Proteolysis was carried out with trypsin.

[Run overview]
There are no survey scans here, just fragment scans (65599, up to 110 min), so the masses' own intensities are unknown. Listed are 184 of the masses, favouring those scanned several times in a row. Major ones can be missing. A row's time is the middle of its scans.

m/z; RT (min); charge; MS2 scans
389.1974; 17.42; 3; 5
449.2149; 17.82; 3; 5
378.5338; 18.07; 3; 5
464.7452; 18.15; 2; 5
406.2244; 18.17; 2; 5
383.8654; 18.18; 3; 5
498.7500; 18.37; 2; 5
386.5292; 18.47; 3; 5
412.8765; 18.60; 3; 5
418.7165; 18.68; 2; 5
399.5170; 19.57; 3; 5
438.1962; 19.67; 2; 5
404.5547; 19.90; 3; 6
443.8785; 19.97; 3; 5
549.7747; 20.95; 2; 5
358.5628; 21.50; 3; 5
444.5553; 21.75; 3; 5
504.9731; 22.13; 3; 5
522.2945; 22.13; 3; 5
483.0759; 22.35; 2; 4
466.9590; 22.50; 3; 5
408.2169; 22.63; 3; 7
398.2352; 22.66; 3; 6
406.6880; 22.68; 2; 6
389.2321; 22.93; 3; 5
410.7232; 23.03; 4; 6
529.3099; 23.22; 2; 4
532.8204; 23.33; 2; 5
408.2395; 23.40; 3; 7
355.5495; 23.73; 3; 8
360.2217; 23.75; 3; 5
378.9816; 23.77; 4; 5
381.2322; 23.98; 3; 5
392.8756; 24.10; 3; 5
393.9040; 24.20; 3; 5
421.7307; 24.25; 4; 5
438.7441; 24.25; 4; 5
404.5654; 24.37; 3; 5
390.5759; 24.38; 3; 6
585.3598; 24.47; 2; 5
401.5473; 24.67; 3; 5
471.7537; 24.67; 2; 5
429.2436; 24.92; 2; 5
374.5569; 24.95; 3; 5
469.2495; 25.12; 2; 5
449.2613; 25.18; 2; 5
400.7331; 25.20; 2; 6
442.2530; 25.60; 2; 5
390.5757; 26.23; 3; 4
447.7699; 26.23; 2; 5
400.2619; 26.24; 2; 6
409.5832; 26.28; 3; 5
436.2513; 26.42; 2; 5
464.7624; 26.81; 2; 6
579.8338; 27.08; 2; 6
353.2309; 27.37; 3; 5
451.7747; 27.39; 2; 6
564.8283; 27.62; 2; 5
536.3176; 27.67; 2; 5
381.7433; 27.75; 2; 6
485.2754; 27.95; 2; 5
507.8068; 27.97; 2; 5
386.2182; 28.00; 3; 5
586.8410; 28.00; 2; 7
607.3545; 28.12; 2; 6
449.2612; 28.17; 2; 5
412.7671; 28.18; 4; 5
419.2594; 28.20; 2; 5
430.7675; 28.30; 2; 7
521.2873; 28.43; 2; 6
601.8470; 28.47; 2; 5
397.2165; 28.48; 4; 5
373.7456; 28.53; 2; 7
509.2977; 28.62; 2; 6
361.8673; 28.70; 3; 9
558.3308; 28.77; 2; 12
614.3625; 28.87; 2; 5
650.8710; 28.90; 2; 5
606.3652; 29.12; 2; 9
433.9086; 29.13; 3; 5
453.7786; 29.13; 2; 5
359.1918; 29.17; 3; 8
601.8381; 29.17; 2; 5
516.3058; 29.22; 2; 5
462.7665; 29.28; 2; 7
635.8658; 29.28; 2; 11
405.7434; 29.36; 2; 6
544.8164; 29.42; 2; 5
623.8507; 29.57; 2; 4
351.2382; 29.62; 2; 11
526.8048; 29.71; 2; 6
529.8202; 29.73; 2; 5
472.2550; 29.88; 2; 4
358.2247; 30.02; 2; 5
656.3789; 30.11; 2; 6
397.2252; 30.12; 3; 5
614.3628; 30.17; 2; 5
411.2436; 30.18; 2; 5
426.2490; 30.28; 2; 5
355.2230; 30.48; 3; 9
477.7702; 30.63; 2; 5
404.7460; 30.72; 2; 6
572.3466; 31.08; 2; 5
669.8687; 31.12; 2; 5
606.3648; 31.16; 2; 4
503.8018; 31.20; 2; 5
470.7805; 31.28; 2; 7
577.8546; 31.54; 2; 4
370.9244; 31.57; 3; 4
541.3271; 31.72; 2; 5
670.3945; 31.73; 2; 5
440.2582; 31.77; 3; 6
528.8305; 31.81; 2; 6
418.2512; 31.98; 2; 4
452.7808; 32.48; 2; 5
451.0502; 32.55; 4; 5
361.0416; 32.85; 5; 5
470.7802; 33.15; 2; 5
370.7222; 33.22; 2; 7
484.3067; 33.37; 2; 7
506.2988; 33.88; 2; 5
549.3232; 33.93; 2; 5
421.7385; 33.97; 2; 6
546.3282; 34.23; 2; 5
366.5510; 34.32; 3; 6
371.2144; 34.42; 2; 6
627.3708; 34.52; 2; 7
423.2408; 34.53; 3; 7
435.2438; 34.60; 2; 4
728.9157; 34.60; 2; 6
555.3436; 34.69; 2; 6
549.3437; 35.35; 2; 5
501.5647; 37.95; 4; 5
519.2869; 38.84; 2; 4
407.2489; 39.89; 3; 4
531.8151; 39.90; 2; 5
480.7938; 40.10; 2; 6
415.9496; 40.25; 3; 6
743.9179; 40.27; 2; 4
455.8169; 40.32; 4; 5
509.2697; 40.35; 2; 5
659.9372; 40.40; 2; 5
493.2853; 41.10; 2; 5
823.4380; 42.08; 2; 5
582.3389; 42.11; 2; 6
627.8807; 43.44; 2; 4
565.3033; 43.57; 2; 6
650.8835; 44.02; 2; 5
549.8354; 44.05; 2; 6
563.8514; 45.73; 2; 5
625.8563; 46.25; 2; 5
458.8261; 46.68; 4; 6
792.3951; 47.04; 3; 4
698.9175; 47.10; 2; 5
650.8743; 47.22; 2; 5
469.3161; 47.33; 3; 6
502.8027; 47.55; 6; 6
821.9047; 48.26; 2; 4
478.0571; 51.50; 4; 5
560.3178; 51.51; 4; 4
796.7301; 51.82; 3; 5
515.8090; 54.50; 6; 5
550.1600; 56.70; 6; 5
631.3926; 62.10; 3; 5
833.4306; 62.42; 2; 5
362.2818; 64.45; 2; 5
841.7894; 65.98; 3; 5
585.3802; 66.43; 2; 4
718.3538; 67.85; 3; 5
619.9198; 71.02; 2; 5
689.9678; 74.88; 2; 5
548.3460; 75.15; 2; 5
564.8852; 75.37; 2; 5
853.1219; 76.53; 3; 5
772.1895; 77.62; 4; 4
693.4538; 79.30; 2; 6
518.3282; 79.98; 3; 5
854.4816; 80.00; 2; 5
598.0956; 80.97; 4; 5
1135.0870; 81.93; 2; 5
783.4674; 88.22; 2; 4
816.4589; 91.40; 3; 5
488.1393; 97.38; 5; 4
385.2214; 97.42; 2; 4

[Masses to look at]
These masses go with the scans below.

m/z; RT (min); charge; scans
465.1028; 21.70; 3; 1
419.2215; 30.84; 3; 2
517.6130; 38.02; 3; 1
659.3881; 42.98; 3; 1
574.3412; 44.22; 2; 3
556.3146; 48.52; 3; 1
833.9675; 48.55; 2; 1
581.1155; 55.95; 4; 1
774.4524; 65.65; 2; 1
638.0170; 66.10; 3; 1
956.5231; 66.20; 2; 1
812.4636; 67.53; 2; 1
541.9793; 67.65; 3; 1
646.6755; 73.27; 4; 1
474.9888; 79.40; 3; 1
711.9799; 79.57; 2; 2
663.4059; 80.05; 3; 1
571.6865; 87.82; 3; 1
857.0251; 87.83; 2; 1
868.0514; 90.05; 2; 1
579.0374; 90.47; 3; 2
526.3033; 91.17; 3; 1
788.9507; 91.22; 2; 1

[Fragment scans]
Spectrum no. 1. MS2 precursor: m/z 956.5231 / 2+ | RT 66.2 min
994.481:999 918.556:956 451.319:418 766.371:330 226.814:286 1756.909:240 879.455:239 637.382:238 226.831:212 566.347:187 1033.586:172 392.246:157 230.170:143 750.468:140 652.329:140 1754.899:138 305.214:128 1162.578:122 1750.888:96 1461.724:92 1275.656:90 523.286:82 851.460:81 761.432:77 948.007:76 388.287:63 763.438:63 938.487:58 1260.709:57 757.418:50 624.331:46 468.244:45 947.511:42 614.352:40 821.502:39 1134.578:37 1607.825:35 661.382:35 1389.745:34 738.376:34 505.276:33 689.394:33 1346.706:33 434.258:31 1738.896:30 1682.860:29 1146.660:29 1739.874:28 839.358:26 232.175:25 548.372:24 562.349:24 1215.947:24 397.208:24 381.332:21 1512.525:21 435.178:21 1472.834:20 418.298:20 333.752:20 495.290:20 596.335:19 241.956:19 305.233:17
Sequences that fit:
- (tmtpro)-SMENIDPALADK(tmtpro): 99%
Assigned peaks:
cleaved tag 305.214
b1 392.246
internal-IDPA 397.208
y1 451.319
internal-PALAD 468.244
a2 495.290
b2-H2O 505.276
b2 523.286
y2 566.347
a3 624.331
y3 637.382
b3 652.329
a4 738.376
y4 750.468
b4 766.371
y5 821.502
a5 851.460
b5 879.455
y6 918.556
prec-H2O(2+) 947.511
prec-NH3(2+) 948.007
b6 994.481
y7 1033.586
a8 1134.578
y8 1146.660
b8 1162.578
y9 1260.709
b9 1275.656
y10 1389.745
b11 1461.724

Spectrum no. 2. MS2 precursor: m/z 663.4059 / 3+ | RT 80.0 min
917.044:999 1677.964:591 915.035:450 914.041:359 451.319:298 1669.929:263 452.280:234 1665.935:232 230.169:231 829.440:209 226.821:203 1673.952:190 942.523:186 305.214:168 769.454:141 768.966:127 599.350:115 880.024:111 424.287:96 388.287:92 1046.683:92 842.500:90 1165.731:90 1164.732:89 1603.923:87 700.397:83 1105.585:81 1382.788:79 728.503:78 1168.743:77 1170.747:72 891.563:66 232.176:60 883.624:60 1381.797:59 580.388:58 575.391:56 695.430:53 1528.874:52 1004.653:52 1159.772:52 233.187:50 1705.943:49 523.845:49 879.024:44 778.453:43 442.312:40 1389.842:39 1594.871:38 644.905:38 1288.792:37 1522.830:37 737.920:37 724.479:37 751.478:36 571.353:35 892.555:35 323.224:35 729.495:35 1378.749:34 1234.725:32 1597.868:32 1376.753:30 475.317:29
Sequences that fit:
- (tmtpro)-FFTELYK(tmtpro)K(tmtpro): 99%
Assigned peaks:
cleaved tag 305.214
a1 424.287
y2(2+) 442.312
y1 451.319
b1 452.280
y3(2+) 523.845
a2 571.353
y4(2+) 580.388
b2 599.350
y5(2+) 644.905
y6(2+) 695.430
b3 700.397
y7(2+) 768.966
b7(2+) 769.454
b4 829.440
y2 883.624
b5 942.523
y3 1046.683
b6 1105.585
y4 1159.772

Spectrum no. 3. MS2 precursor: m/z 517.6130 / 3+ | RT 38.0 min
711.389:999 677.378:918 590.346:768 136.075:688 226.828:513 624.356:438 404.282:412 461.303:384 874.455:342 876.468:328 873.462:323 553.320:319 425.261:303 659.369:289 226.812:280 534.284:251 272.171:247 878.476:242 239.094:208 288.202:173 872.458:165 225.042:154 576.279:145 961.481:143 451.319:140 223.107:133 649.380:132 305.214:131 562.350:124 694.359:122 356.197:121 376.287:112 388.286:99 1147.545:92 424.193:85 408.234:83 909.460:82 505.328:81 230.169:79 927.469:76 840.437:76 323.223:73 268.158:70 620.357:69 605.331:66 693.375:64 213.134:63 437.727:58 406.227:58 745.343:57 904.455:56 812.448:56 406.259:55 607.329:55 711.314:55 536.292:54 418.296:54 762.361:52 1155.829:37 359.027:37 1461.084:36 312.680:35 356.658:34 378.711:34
Sequences that fit:
- (tmtpro)-VGESYSAQHIR: 99%
Assigned peaks:
Imm-Y 136.075
y3(2+) 213.134
y2 288.202
cleaved tag 305.214
y5(2+) 312.680
y6(2+) 356.197
a1 376.287
b1 404.282
y3-NH3 408.234
internal-SAQH 424.193
y3 425.261
y7(2+) 437.727
b2 461.303
y4-NH3 536.292
y4 553.320
a3 562.350
b3 590.346
y5-NH3 607.329
y5 624.356
a4 649.380
b4-H2O 659.369
b4 677.378
y6-H2O 693.375
y6-NH3 694.359
y6 711.389
a5 812.448
b5 840.437
y7 874.455
b6-H2O 909.460
b6 927.469
y8 961.481
y10 1147.545

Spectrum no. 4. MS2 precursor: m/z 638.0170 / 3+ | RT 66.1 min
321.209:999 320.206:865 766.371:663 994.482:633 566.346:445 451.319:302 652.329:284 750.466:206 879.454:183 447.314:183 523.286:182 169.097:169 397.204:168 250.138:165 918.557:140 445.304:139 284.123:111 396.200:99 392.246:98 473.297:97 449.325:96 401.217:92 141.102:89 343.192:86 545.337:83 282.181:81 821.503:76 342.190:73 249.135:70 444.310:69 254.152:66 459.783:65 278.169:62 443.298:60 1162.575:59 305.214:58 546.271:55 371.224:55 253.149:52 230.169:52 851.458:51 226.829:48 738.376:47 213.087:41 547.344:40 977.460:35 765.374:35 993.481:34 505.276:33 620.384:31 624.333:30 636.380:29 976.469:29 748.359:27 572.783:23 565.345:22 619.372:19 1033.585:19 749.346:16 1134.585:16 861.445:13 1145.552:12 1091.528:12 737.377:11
The same neutral mass as scan 1, in a different charge state and at about the same time. Recurring here: that scan's b6, b8, y1, y2, y4, y5, y6 and y7.
Sequences that fit:
- (tmtpro)-SMENIDPALADK(tmtpro): 99%
Assigned peaks:
internal-PA-CO 141.102
internal-PA 169.097
internal-DP 213.087
internal-PAL 282.181
internal-DPA 284.123
cleaved tag 305.214
b1 392.246
y1 451.319
y6(2+) 459.783
b2-H2O 505.276
b2 523.286
y2 566.346
y3-H2O 619.372
a3 624.333
b3 652.329
a4 738.376
b4-H2O 748.359
b4-NH3 749.346
y4 750.466
b4 766.371
y5 821.503
a5 851.458
b5-H2O 861.445
b5 879.454
y6 918.557
b6-H2O 976.469
b6-NH3 977.460
b6 994.482
y7 1033.585
b7 1091.528
b8-NH3 1145.552
b8 1162.575

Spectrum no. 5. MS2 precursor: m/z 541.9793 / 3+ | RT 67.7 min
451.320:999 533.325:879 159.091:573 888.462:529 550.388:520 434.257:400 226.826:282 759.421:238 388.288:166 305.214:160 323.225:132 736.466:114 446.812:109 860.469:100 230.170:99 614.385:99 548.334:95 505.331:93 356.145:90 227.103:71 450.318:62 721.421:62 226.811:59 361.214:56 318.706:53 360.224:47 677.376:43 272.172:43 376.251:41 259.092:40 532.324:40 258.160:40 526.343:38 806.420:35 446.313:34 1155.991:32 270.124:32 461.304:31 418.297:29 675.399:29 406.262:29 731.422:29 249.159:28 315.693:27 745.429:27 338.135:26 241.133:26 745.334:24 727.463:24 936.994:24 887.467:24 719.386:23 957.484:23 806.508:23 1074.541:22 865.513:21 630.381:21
Sequences that fit:
- (tmtpro)-EVPEEWVK(tmtpro): 99%
Assigned peaks:
Imm-W 159.091
internal-PE 227.103
internal-EE 259.092
cleaved tag 305.214
internal-PEE-H2O 338.135
internal-PEE 356.145
y3-NH3(2+) 360.224
a1 406.262
b1 434.257
y1 451.320
a2 505.331
b2 533.325
y2 550.388
b3 630.381
a4 731.422
y3 736.466
b4 759.421
a5 860.469
y4 865.513
b5 888.462
b6 1074.541

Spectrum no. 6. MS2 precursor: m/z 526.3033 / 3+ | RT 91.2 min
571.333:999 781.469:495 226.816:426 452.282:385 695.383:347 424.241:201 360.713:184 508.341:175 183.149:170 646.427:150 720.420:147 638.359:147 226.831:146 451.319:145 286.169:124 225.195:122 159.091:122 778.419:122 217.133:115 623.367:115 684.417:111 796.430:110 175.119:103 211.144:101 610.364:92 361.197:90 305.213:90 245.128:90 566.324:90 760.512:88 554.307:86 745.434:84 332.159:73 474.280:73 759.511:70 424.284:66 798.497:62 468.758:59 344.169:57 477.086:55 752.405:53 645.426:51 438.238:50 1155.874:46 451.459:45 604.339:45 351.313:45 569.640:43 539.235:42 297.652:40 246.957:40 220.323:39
Sequences that fit:
- (tmtpro)-FWGTPLPIWR: 60%
- (tmtpro)-FWGTPLPLWR: 35%
Assigned peaks (first sequence):
Imm-W 159.091
y1 175.119
internal-PL-CO 183.149
internal-PL 211.144
y4(2+) 286.169
cleaved tag 305.213
y2-NH3 344.169
y2 361.197
a1 424.284
b1 452.282
y3 474.280
y4-NH3 554.307
y4 571.333
a2 610.364
b2 638.359
y5 684.417
b3 695.383
b4-H2O 778.419
y6 781.469
b4 796.430

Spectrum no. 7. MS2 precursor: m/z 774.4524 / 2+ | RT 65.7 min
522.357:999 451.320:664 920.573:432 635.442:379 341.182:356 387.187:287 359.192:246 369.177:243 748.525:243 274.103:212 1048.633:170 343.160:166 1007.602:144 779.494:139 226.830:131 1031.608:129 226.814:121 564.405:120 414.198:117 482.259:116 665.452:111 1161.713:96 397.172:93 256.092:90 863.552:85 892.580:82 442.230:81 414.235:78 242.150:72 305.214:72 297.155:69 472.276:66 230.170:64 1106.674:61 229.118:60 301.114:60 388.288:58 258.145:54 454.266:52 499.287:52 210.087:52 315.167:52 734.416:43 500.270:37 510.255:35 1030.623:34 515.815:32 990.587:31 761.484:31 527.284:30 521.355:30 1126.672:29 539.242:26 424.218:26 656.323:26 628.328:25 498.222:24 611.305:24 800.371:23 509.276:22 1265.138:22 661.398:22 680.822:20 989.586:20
Sequences that fit:
- ESGIIQGDLIAK(tmtpro): 99%
Assigned peaks:
internal-DL 229.118
internal-IQ 242.150
b3-H2O 256.092
internal-SGI 258.145
b3 274.103
internal-QGD 301.114
cleaved tag 305.214
a4 359.192
b4-H2O 369.177
b4 387.187
internal-IQGD 414.198
y1 451.320
a5 472.276
b5-H2O 482.259
b5 500.270
y7-H2O(2+) 515.815
y2 522.357
b6-NH3 611.305
b6 628.328
y3 635.442
y4 748.525
b8 800.371
y5 863.552
y6 920.573
y7-H2O 1030.623
y7-NH3 1031.608
y7 1048.633
y8 1161.713

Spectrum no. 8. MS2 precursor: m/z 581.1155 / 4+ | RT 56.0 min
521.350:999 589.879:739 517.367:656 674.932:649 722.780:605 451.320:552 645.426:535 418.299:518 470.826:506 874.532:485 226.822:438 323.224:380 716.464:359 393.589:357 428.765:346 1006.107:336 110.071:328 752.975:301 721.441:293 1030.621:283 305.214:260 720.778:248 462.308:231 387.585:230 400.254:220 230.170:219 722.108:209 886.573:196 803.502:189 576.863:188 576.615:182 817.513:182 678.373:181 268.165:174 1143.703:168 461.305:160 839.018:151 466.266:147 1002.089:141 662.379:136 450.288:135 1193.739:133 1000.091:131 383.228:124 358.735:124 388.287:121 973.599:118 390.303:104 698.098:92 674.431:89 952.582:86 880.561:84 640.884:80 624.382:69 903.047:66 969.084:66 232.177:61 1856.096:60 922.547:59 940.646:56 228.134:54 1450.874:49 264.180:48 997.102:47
Sequences that fit:
- (tmtpro)-IVQATGVGLHTGK(tmtpro)K(tmtpro): 99%
Assigned peaks:
Imm-H 110.071
internal-VQ 228.134
cleaved tag 305.214
a1 390.303
y5(3+) 393.589
b1 418.299
y7(3+) 450.288
y1 451.320
y3-NH3(2+) 462.308
y3(2+) 470.826
b2 517.367
y4(2+) 521.350
prec-H2O(4+) 576.615
prec-NH3(4+) 576.863
y5(2+) 589.879
b13(3+) 624.382
b10(2+) 640.884
b3 645.426
y7(2+) 674.932
b4 716.464
y9(2+) 752.975
y10(2+) 803.502
b5 817.513
y11(2+) 839.018
b6 874.532
y12(2+) 903.047
y3 940.646
y13(2+) 952.582
b7 973.599
b8 1030.621
b9 1143.703

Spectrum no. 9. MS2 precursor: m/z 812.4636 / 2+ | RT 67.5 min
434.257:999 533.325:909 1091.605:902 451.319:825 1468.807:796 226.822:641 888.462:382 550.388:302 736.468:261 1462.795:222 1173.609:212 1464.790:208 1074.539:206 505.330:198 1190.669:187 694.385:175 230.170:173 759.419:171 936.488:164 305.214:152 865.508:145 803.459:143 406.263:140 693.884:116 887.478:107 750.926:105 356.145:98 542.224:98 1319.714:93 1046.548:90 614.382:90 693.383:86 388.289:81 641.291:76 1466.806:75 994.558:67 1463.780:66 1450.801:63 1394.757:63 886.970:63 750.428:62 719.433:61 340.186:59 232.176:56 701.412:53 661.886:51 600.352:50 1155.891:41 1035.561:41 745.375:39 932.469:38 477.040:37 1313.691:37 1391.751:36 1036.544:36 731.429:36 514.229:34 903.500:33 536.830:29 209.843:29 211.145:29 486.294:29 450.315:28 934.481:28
The same neutral mass as scan 5, at another charge and at about the same time. The peaks in common include that scan's b2, b4, b5, b6, y1, y2, y3 and y4.
Sequences that fit:
- (tmtpro)-EVPEEWVK(tmtpro): 99%
Assigned peaks:
cleaved tag 305.214
internal-PEE 356.145
a1 406.263
b1 434.257
y1 451.319
a2 505.330
b2 533.325
internal-PEEW 542.224
y2 550.388
internal-PEEWV 641.291
a4 731.429
y3 736.468
b4 759.419
prec-H2O(2+) 803.459
y4 865.508
b5 888.462
y5 994.558
a6 1046.548
b6 1074.539
y6 1091.605
b7 1173.609
y7 1190.669

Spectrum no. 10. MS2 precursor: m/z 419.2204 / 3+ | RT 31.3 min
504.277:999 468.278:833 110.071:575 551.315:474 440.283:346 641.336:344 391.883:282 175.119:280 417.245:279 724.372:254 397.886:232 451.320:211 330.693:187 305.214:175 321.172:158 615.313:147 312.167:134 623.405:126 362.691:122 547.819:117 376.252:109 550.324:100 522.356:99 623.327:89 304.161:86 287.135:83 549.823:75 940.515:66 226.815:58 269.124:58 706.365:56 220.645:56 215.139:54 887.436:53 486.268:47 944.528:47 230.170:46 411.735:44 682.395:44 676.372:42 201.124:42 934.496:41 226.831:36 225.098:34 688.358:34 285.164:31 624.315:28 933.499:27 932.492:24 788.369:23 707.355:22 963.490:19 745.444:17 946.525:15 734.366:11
Sequences that fit:
- (tmtpro)-YM(ox)HSLER: 99%
Assigned peaks:
Imm-H 110.071
y1 175.119
internal-SL 201.124
internal-HS 225.098
y2-NH3 287.135
y2 304.161
cleaved tag 305.214
y5-H2O(2+) 312.167
y5(2+) 321.172
prec-CH4SO(3+) 397.886
y3 417.245
a1 440.283
b1 468.278
y4-H2O 486.268
y4 504.277
b2-CH4SO 551.315
b2 615.313
y5-H2O 623.327
y5-NH3 624.315
y5 641.336
a3 724.372
b3-H2O 734.366
y6 788.369

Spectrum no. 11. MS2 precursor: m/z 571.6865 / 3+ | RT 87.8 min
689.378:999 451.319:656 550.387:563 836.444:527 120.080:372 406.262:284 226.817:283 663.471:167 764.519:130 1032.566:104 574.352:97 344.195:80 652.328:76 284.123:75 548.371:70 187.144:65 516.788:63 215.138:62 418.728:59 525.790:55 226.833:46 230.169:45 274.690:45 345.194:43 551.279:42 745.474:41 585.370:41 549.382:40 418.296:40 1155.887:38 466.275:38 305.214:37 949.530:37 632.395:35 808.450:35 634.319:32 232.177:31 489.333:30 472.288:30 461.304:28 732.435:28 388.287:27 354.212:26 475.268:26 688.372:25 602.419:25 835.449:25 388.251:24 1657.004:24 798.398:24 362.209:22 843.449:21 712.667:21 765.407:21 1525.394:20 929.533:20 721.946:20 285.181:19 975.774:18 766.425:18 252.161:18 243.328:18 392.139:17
Sequences that fit:
- (tmtpro)-TPADFLTLVK(tmtpro): 99%
Assigned peaks:
Imm-F 120.080
internal-LT-CO 187.144
internal-LT 215.138
internal-PAD 284.123
cleaved tag 305.214
internal-FLT-H2O 344.195
internal-FLT 362.209
b1 406.262
y1 451.319
y2 550.387
b3 574.352
y3 663.471
b4 689.378
y4 764.519
a5 808.450
b5 836.444
b6 949.530
b7-H2O 1032.566

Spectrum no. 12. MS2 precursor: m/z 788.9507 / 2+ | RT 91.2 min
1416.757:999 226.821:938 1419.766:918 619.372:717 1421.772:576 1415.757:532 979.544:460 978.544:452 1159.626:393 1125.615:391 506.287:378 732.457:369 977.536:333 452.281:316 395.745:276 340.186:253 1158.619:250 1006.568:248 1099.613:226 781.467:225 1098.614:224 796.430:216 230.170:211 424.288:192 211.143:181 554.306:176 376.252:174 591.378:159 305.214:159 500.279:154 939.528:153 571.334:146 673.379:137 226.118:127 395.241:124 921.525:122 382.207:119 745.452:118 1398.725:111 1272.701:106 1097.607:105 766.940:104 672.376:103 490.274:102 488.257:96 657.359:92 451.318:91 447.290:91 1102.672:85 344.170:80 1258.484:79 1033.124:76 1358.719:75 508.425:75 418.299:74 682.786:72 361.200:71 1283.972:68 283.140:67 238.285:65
Sequences that fit:
- (tmtpro)-FWGTPLPIWR: 60%
- (tmtpro)-FWGTPLPLWR: 35%
Assigned peaks (first sequence):
cleaved tag 305.214
y2-NH3 344.170
y2 361.200
a1 424.288
b1 452.281
y4-NH3 554.306
y4 571.334
y6 781.467
b4 796.430
y8-H2O 921.525
y8 939.528
b6 1006.568
y9 1125.615

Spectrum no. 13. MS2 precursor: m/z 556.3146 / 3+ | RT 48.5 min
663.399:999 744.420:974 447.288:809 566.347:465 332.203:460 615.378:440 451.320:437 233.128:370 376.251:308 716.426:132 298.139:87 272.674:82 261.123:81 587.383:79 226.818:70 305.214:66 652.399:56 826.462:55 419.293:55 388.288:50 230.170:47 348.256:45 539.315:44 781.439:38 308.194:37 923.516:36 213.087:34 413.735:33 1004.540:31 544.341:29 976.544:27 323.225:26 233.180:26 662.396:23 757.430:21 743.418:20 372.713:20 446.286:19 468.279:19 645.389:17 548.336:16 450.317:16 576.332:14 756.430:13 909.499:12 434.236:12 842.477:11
Sequences that fit:
- (tmtpro)-AAPAEPYPDK(tmtpro): 99%
Assigned peaks:
internal-PD 213.087
internal-PY-CO 233.128
internal-PY 261.123
internal-PAE 298.139
cleaved tag 305.214
y3(2+) 332.203
a1 348.256
b1 376.251
y4(2+) 413.735
a2 419.293
b2 447.288
y1 451.320
b3 544.341
y2-H2O 548.336
y2 566.347
a4 587.383
b4 615.378
y3-H2O 645.389
y3 663.399
a5 716.426
b5 744.420
y4 826.462
y5 923.516
a7 976.544
b7 1004.540

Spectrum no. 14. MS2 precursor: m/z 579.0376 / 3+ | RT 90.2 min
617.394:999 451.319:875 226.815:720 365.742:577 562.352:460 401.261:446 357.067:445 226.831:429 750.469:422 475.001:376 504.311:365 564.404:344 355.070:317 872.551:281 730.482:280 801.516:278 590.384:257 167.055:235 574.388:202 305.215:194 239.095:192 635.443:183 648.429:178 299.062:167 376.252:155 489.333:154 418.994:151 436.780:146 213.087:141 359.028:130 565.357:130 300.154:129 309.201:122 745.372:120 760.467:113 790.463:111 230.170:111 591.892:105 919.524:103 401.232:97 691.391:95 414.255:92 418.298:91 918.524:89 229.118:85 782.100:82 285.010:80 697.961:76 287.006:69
Sequences that fit:
- (tmtpro)-AQLLAAIDALK(tmtpro): 99%
Assigned peaks:
internal-AID 300.154
cleaved tag 305.215
b1 376.252
y1 451.319
b2 504.311
y2 564.404
b3 617.394
y3 635.443
b4 730.482
y4 750.469
b5 801.516
b6 872.551

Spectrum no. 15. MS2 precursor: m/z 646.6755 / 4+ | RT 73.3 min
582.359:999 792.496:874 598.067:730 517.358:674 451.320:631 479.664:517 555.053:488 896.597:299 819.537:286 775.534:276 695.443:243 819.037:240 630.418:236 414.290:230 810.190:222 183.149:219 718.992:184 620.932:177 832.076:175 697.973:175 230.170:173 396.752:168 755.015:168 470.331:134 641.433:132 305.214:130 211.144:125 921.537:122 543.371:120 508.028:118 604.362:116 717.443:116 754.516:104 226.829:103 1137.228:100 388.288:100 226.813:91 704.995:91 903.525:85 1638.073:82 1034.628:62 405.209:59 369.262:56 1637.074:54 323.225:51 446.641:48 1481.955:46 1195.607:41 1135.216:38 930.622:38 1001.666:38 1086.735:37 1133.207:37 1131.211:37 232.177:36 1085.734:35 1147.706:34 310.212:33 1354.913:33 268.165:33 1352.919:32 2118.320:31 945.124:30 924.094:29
Sequences that fit:
- (tmtpro)-K(tmtpro)AK(tmtpro)PVLLEPIMK(tmtpro): 99%
Assigned peaks:
internal-PI-CO 183.149
internal-PI 211.144
cleaved tag 305.214
internal-PVL 310.212
b1(2+) 369.262
y4(2+) 396.752
b3(3+) 414.290
b4(3+) 446.641
y1 451.320
b5(3+) 479.664
b6(3+) 517.358
b7(3+) 555.053
y2 582.359
b8(3+) 598.067
b3(2+) 620.932
b9(3+) 630.418
y3 695.443
b5(2+) 718.992
b6(2+) 775.534
y4 792.496
b7(2+) 832.076
b8(2+) 896.597
y5-H2O 903.525
y5 921.537
y11(2+) 924.094
b9(2+) 945.124
b10(2+) 1001.666
y6 1034.628
y7 1147.706

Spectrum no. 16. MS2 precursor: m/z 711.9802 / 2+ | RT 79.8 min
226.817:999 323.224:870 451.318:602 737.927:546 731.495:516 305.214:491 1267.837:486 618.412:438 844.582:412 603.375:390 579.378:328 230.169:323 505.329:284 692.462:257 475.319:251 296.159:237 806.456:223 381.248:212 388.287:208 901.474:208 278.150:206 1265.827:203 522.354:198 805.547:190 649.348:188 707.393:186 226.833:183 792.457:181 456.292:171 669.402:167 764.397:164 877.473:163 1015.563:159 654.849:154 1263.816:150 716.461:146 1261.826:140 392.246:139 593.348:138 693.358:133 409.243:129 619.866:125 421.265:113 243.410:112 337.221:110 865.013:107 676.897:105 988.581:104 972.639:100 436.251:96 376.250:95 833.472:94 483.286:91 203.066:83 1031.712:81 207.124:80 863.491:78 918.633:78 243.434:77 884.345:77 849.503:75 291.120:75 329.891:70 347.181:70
Sequences that fit:
- (tmtpro)-SLLLLQK(tmtpro): 99%
Assigned peaks:
cleaved tag 305.214
b1 392.246
y1 451.318
b2 505.329
y2 579.378
b3 618.412
y3 692.462
b4 731.495
y4 805.547
b5 844.582
y5 918.633
b6 972.639
y6 1031.712

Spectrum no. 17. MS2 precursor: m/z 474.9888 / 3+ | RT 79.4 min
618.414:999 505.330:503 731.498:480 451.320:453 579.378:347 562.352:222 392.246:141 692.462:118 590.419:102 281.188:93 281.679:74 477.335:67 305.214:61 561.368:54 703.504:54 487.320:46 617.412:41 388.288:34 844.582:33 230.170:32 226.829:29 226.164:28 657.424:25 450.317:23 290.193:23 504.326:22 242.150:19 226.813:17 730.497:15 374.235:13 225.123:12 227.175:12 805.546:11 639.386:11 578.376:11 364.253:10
The same neutral mass as scan 16, at another charge and at about the same time. Recurring here: scan 16's b2, b3, b4, b5, y1, y2, y3 and y4.
Sequences that fit:
- (tmtpro)-SLLLLQK(tmtpro): 99%
Assigned peaks:
y1(2+) 226.164
internal-LL 227.175
internal-LQ 242.150
y2-NH3(2+) 281.679
y2(2+) 290.193
cleaved tag 305.214
a1 364.253
b1 392.246
y1 451.320
a2 477.335
b2-H2O 487.320
b2 505.330
y2-H2O 561.368
y2-NH3 562.352
y2 579.378
a3 590.419
b3 618.414
y3 692.462
a4 703.504
b4 731.498
y4 805.546
b5 844.582

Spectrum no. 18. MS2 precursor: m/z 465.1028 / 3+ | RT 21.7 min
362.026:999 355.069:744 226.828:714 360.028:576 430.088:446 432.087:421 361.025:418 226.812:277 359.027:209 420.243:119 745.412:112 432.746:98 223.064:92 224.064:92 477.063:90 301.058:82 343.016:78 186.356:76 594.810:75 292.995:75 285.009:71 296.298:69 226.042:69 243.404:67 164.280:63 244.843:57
Sequences that fit: unknown

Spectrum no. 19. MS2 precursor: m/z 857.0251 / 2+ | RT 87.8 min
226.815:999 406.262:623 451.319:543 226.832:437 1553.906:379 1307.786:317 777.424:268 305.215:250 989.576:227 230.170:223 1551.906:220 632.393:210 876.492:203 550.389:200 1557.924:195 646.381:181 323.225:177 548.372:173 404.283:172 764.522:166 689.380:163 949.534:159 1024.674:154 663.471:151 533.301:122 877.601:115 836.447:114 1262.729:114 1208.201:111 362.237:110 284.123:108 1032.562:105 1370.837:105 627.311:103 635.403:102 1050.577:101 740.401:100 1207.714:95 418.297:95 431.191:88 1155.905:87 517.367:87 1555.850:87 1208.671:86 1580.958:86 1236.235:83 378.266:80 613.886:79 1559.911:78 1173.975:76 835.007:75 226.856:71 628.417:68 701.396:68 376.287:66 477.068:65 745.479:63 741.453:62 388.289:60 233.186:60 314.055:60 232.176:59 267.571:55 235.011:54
Same neutral mass as scan 11, at another charge and at about the same time. The peaks in common include scan 11's b1, b4, b5, b6, y1, y2, y3 and y4.
Sequences that fit:
- (tmtpro)-TPADFLTLVK(tmtpro): 99%
Assigned peaks:
internal-PAD 284.123
cleaved tag 305.215
a1 378.266
b1 406.262
internal-PADF 431.191
y1 451.319
y2 550.389
y3 663.471
b4 689.380
y4 764.522
b5 836.447
y5 877.601
b6 949.534
y6 1024.674
b7-H2O 1032.562
b7 1050.577
b9 1262.729
y9 1307.786

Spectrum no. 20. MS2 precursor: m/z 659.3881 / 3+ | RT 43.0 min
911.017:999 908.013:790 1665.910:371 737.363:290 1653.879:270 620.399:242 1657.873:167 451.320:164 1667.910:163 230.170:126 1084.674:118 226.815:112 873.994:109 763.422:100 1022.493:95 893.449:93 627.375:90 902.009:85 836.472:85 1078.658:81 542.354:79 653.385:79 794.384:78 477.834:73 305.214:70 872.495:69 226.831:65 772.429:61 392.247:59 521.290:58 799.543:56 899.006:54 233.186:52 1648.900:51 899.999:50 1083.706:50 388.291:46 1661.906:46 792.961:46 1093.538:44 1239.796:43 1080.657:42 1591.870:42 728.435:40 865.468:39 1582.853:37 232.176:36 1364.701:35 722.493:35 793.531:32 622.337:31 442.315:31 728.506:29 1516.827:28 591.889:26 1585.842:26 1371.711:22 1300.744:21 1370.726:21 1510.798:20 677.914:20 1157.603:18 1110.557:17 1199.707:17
Sequences that fit:
- (tmtpro)-SETDGVEAK(tmtpro)K(tmtpro): 99%
Assigned peaks:
cleaved tag 305.214
b1 392.247
y2(2+) 442.315
y1 451.320
y3(2+) 477.834
b2 521.290
y4(2+) 542.354
y5(2+) 591.889
y6(2+) 620.399
b3 622.337
prec-H2O(3+) 653.385
y7(2+) 677.914
y8(2+) 728.435
b4 737.363
b9(2+) 763.422
y9(2+) 792.961
b5 794.384
b6 893.449
b7 1022.493
y4 1083.706
b8 1093.538
y6 1239.796

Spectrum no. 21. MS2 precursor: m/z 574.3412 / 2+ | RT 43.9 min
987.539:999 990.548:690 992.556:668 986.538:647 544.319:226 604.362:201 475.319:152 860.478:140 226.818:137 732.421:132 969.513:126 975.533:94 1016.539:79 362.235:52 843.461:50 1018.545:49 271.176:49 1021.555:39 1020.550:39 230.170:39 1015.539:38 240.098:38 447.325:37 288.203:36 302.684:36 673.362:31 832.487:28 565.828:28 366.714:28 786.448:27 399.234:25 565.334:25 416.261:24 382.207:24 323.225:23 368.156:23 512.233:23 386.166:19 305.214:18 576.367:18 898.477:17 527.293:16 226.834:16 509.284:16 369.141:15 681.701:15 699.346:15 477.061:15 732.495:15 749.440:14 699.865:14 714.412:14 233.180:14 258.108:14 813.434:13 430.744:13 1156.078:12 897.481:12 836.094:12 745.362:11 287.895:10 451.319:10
Sequences that fit:
- (tmtpro)-GIEQQLR: 99%
Assigned peaks:
y2-NH3 271.176
y2 288.203
cleaved tag 305.214
b1 362.235
internal-EQQ-H2O 368.156
internal-EQQ 386.166
y3-NH3 399.234
y3 416.261
a2 447.325
b2 475.319
y4-NH3 527.293
y4 544.319
prec-H2O(2+) 565.334
prec-NH3(2+) 565.828
a3 576.367
b3 604.362
y5 673.362
b4-H2O 714.412
b4 732.421
y6 786.448
a5 832.487
b5 860.478

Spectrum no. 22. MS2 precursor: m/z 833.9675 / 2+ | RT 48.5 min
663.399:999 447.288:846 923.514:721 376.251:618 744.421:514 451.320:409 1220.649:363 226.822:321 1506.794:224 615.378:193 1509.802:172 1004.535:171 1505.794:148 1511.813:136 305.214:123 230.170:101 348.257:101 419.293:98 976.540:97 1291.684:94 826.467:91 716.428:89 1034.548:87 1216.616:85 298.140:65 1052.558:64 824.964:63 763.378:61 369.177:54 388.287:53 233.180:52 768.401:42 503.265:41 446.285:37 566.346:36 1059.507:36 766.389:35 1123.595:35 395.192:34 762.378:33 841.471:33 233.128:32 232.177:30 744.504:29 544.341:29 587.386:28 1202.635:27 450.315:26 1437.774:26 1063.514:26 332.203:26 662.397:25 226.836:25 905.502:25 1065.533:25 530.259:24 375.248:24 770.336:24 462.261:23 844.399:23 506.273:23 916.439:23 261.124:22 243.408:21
Same neutral mass as scan 13, at another charge and at about the same time. The peaks in common include scan 13's b4, b5, b7, y1, y2, y3, y4 and y5.
Sequences that fit:
- (tmtpro)-AAPAEPYPDK(tmtpro): 99%
Assigned peaks:
internal-PY-CO 233.128
internal-PY 261.124
internal-PAE 298.140
cleaved tag 305.214
a1 348.257
internal-APAE 369.177
b1 376.251
internal-PAEP 395.192
a2 419.293
b2 447.288
y1 451.320
y5(2+) 462.261
b3 544.341
y2 566.346
a4 587.386
b4 615.378
y3 663.399
a5 716.428
b5 744.421
prec-H2O(2+) 824.964
y4 826.467
b6 841.471
y5-H2O 905.502
y5 923.514
a7 976.540
b7 1004.535
y6-H2O 1034.548
y6 1052.558
y7 1123.595
y8-H2O 1202.635
b9 1216.616
y8 1220.649
y9 1291.684

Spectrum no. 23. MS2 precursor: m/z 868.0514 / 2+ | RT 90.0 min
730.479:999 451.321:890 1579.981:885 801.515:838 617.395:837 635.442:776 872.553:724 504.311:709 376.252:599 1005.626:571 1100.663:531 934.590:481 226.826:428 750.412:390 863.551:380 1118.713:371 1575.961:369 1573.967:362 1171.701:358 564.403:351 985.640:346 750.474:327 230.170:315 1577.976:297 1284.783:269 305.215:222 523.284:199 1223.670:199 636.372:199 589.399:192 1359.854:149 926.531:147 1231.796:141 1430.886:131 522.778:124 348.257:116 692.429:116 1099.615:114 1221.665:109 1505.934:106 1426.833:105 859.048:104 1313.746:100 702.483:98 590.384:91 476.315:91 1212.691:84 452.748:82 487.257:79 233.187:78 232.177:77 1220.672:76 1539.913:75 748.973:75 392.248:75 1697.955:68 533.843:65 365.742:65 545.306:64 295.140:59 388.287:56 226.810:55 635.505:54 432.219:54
The same neutral mass as scan 14, at another charge and at about the same time. Recurring here: that scan's b3, b4, b5, b6, y1, y2, y3 and y4.
Sequences that fit:
- (tmtpro)-AQLLAAIDALK(tmtpro): 99%
Assigned peaks:
cleaved tag 305.215
a1 348.257
b1 376.252
y1 451.321
a2 476.315
b2 504.311
y2 564.403
a3 589.399
b3 617.395
y3 635.442
a4 702.483
b4 730.479
y4 750.474
b5 801.515
prec-H2O(2+) 859.048
y5 863.551
b6 872.553
y6 934.590
b7 985.640
y7 1005.626
b8 1100.663
y8 1118.713
b9 1171.701
y9 1231.796
b10 1284.783
y10 1359.854

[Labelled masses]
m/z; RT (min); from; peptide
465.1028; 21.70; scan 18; unknown
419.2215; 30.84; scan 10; (tmtpro)-YM(ox)HSLER
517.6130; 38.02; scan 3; (tmtpro)-VGESYSAQHIR
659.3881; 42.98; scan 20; (tmtpro)-SETDGVEAK(tmtpro)K(tmtpro)
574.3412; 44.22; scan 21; (tmtpro)-GIEQQLR
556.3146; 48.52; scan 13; (tmtpro)-AAPAEPYPDK(tmtpro)
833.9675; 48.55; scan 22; (tmtpro)-AAPAEPYPDK(tmtpro)
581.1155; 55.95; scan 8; (tmtpro)-IVQATGVGLHTGK(tmtpro)K(tmtpro)
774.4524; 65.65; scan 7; ESGIIQGDLIAK(tmtpro)
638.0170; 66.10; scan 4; (tmtpro)-SMENIDPALADK(tmtpro)
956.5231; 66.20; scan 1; (tmtpro)-SMENIDPALADK(tmtpro)
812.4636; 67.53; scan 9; (tmtpro)-EVPEEWVK(tmtpro)
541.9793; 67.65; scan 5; (tmtpro)-EVPEEWVK(tmtpro)
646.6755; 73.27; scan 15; (tmtpro)-K(tmtpro)AK(tmtpro)PVLLEPIMK(tmtpro)
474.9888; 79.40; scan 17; (tmtpro)-SLLLLQK(tmtpro)
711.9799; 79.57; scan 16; (tmtpro)-SLLLLQK(tmtpro)
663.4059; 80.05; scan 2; (tmtpro)-FFTELYK(tmtpro)K(tmtpro)
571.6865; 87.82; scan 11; (tmtpro)-TPADFLTLVK(tmtpro)
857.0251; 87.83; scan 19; (tmtpro)-TPADFLTLVK(tmtpro)
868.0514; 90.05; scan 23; (tmtpro)-AQLLAAIDALK(tmtpro)
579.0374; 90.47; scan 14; (tmtpro)-AQLLAAIDALK(tmtpro)
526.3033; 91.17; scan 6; (tmtpro)-FWGTPLPIWR (I or L uncertain)
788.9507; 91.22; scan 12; (tmtpro)-FWGTPLPIWR (I or L uncertain)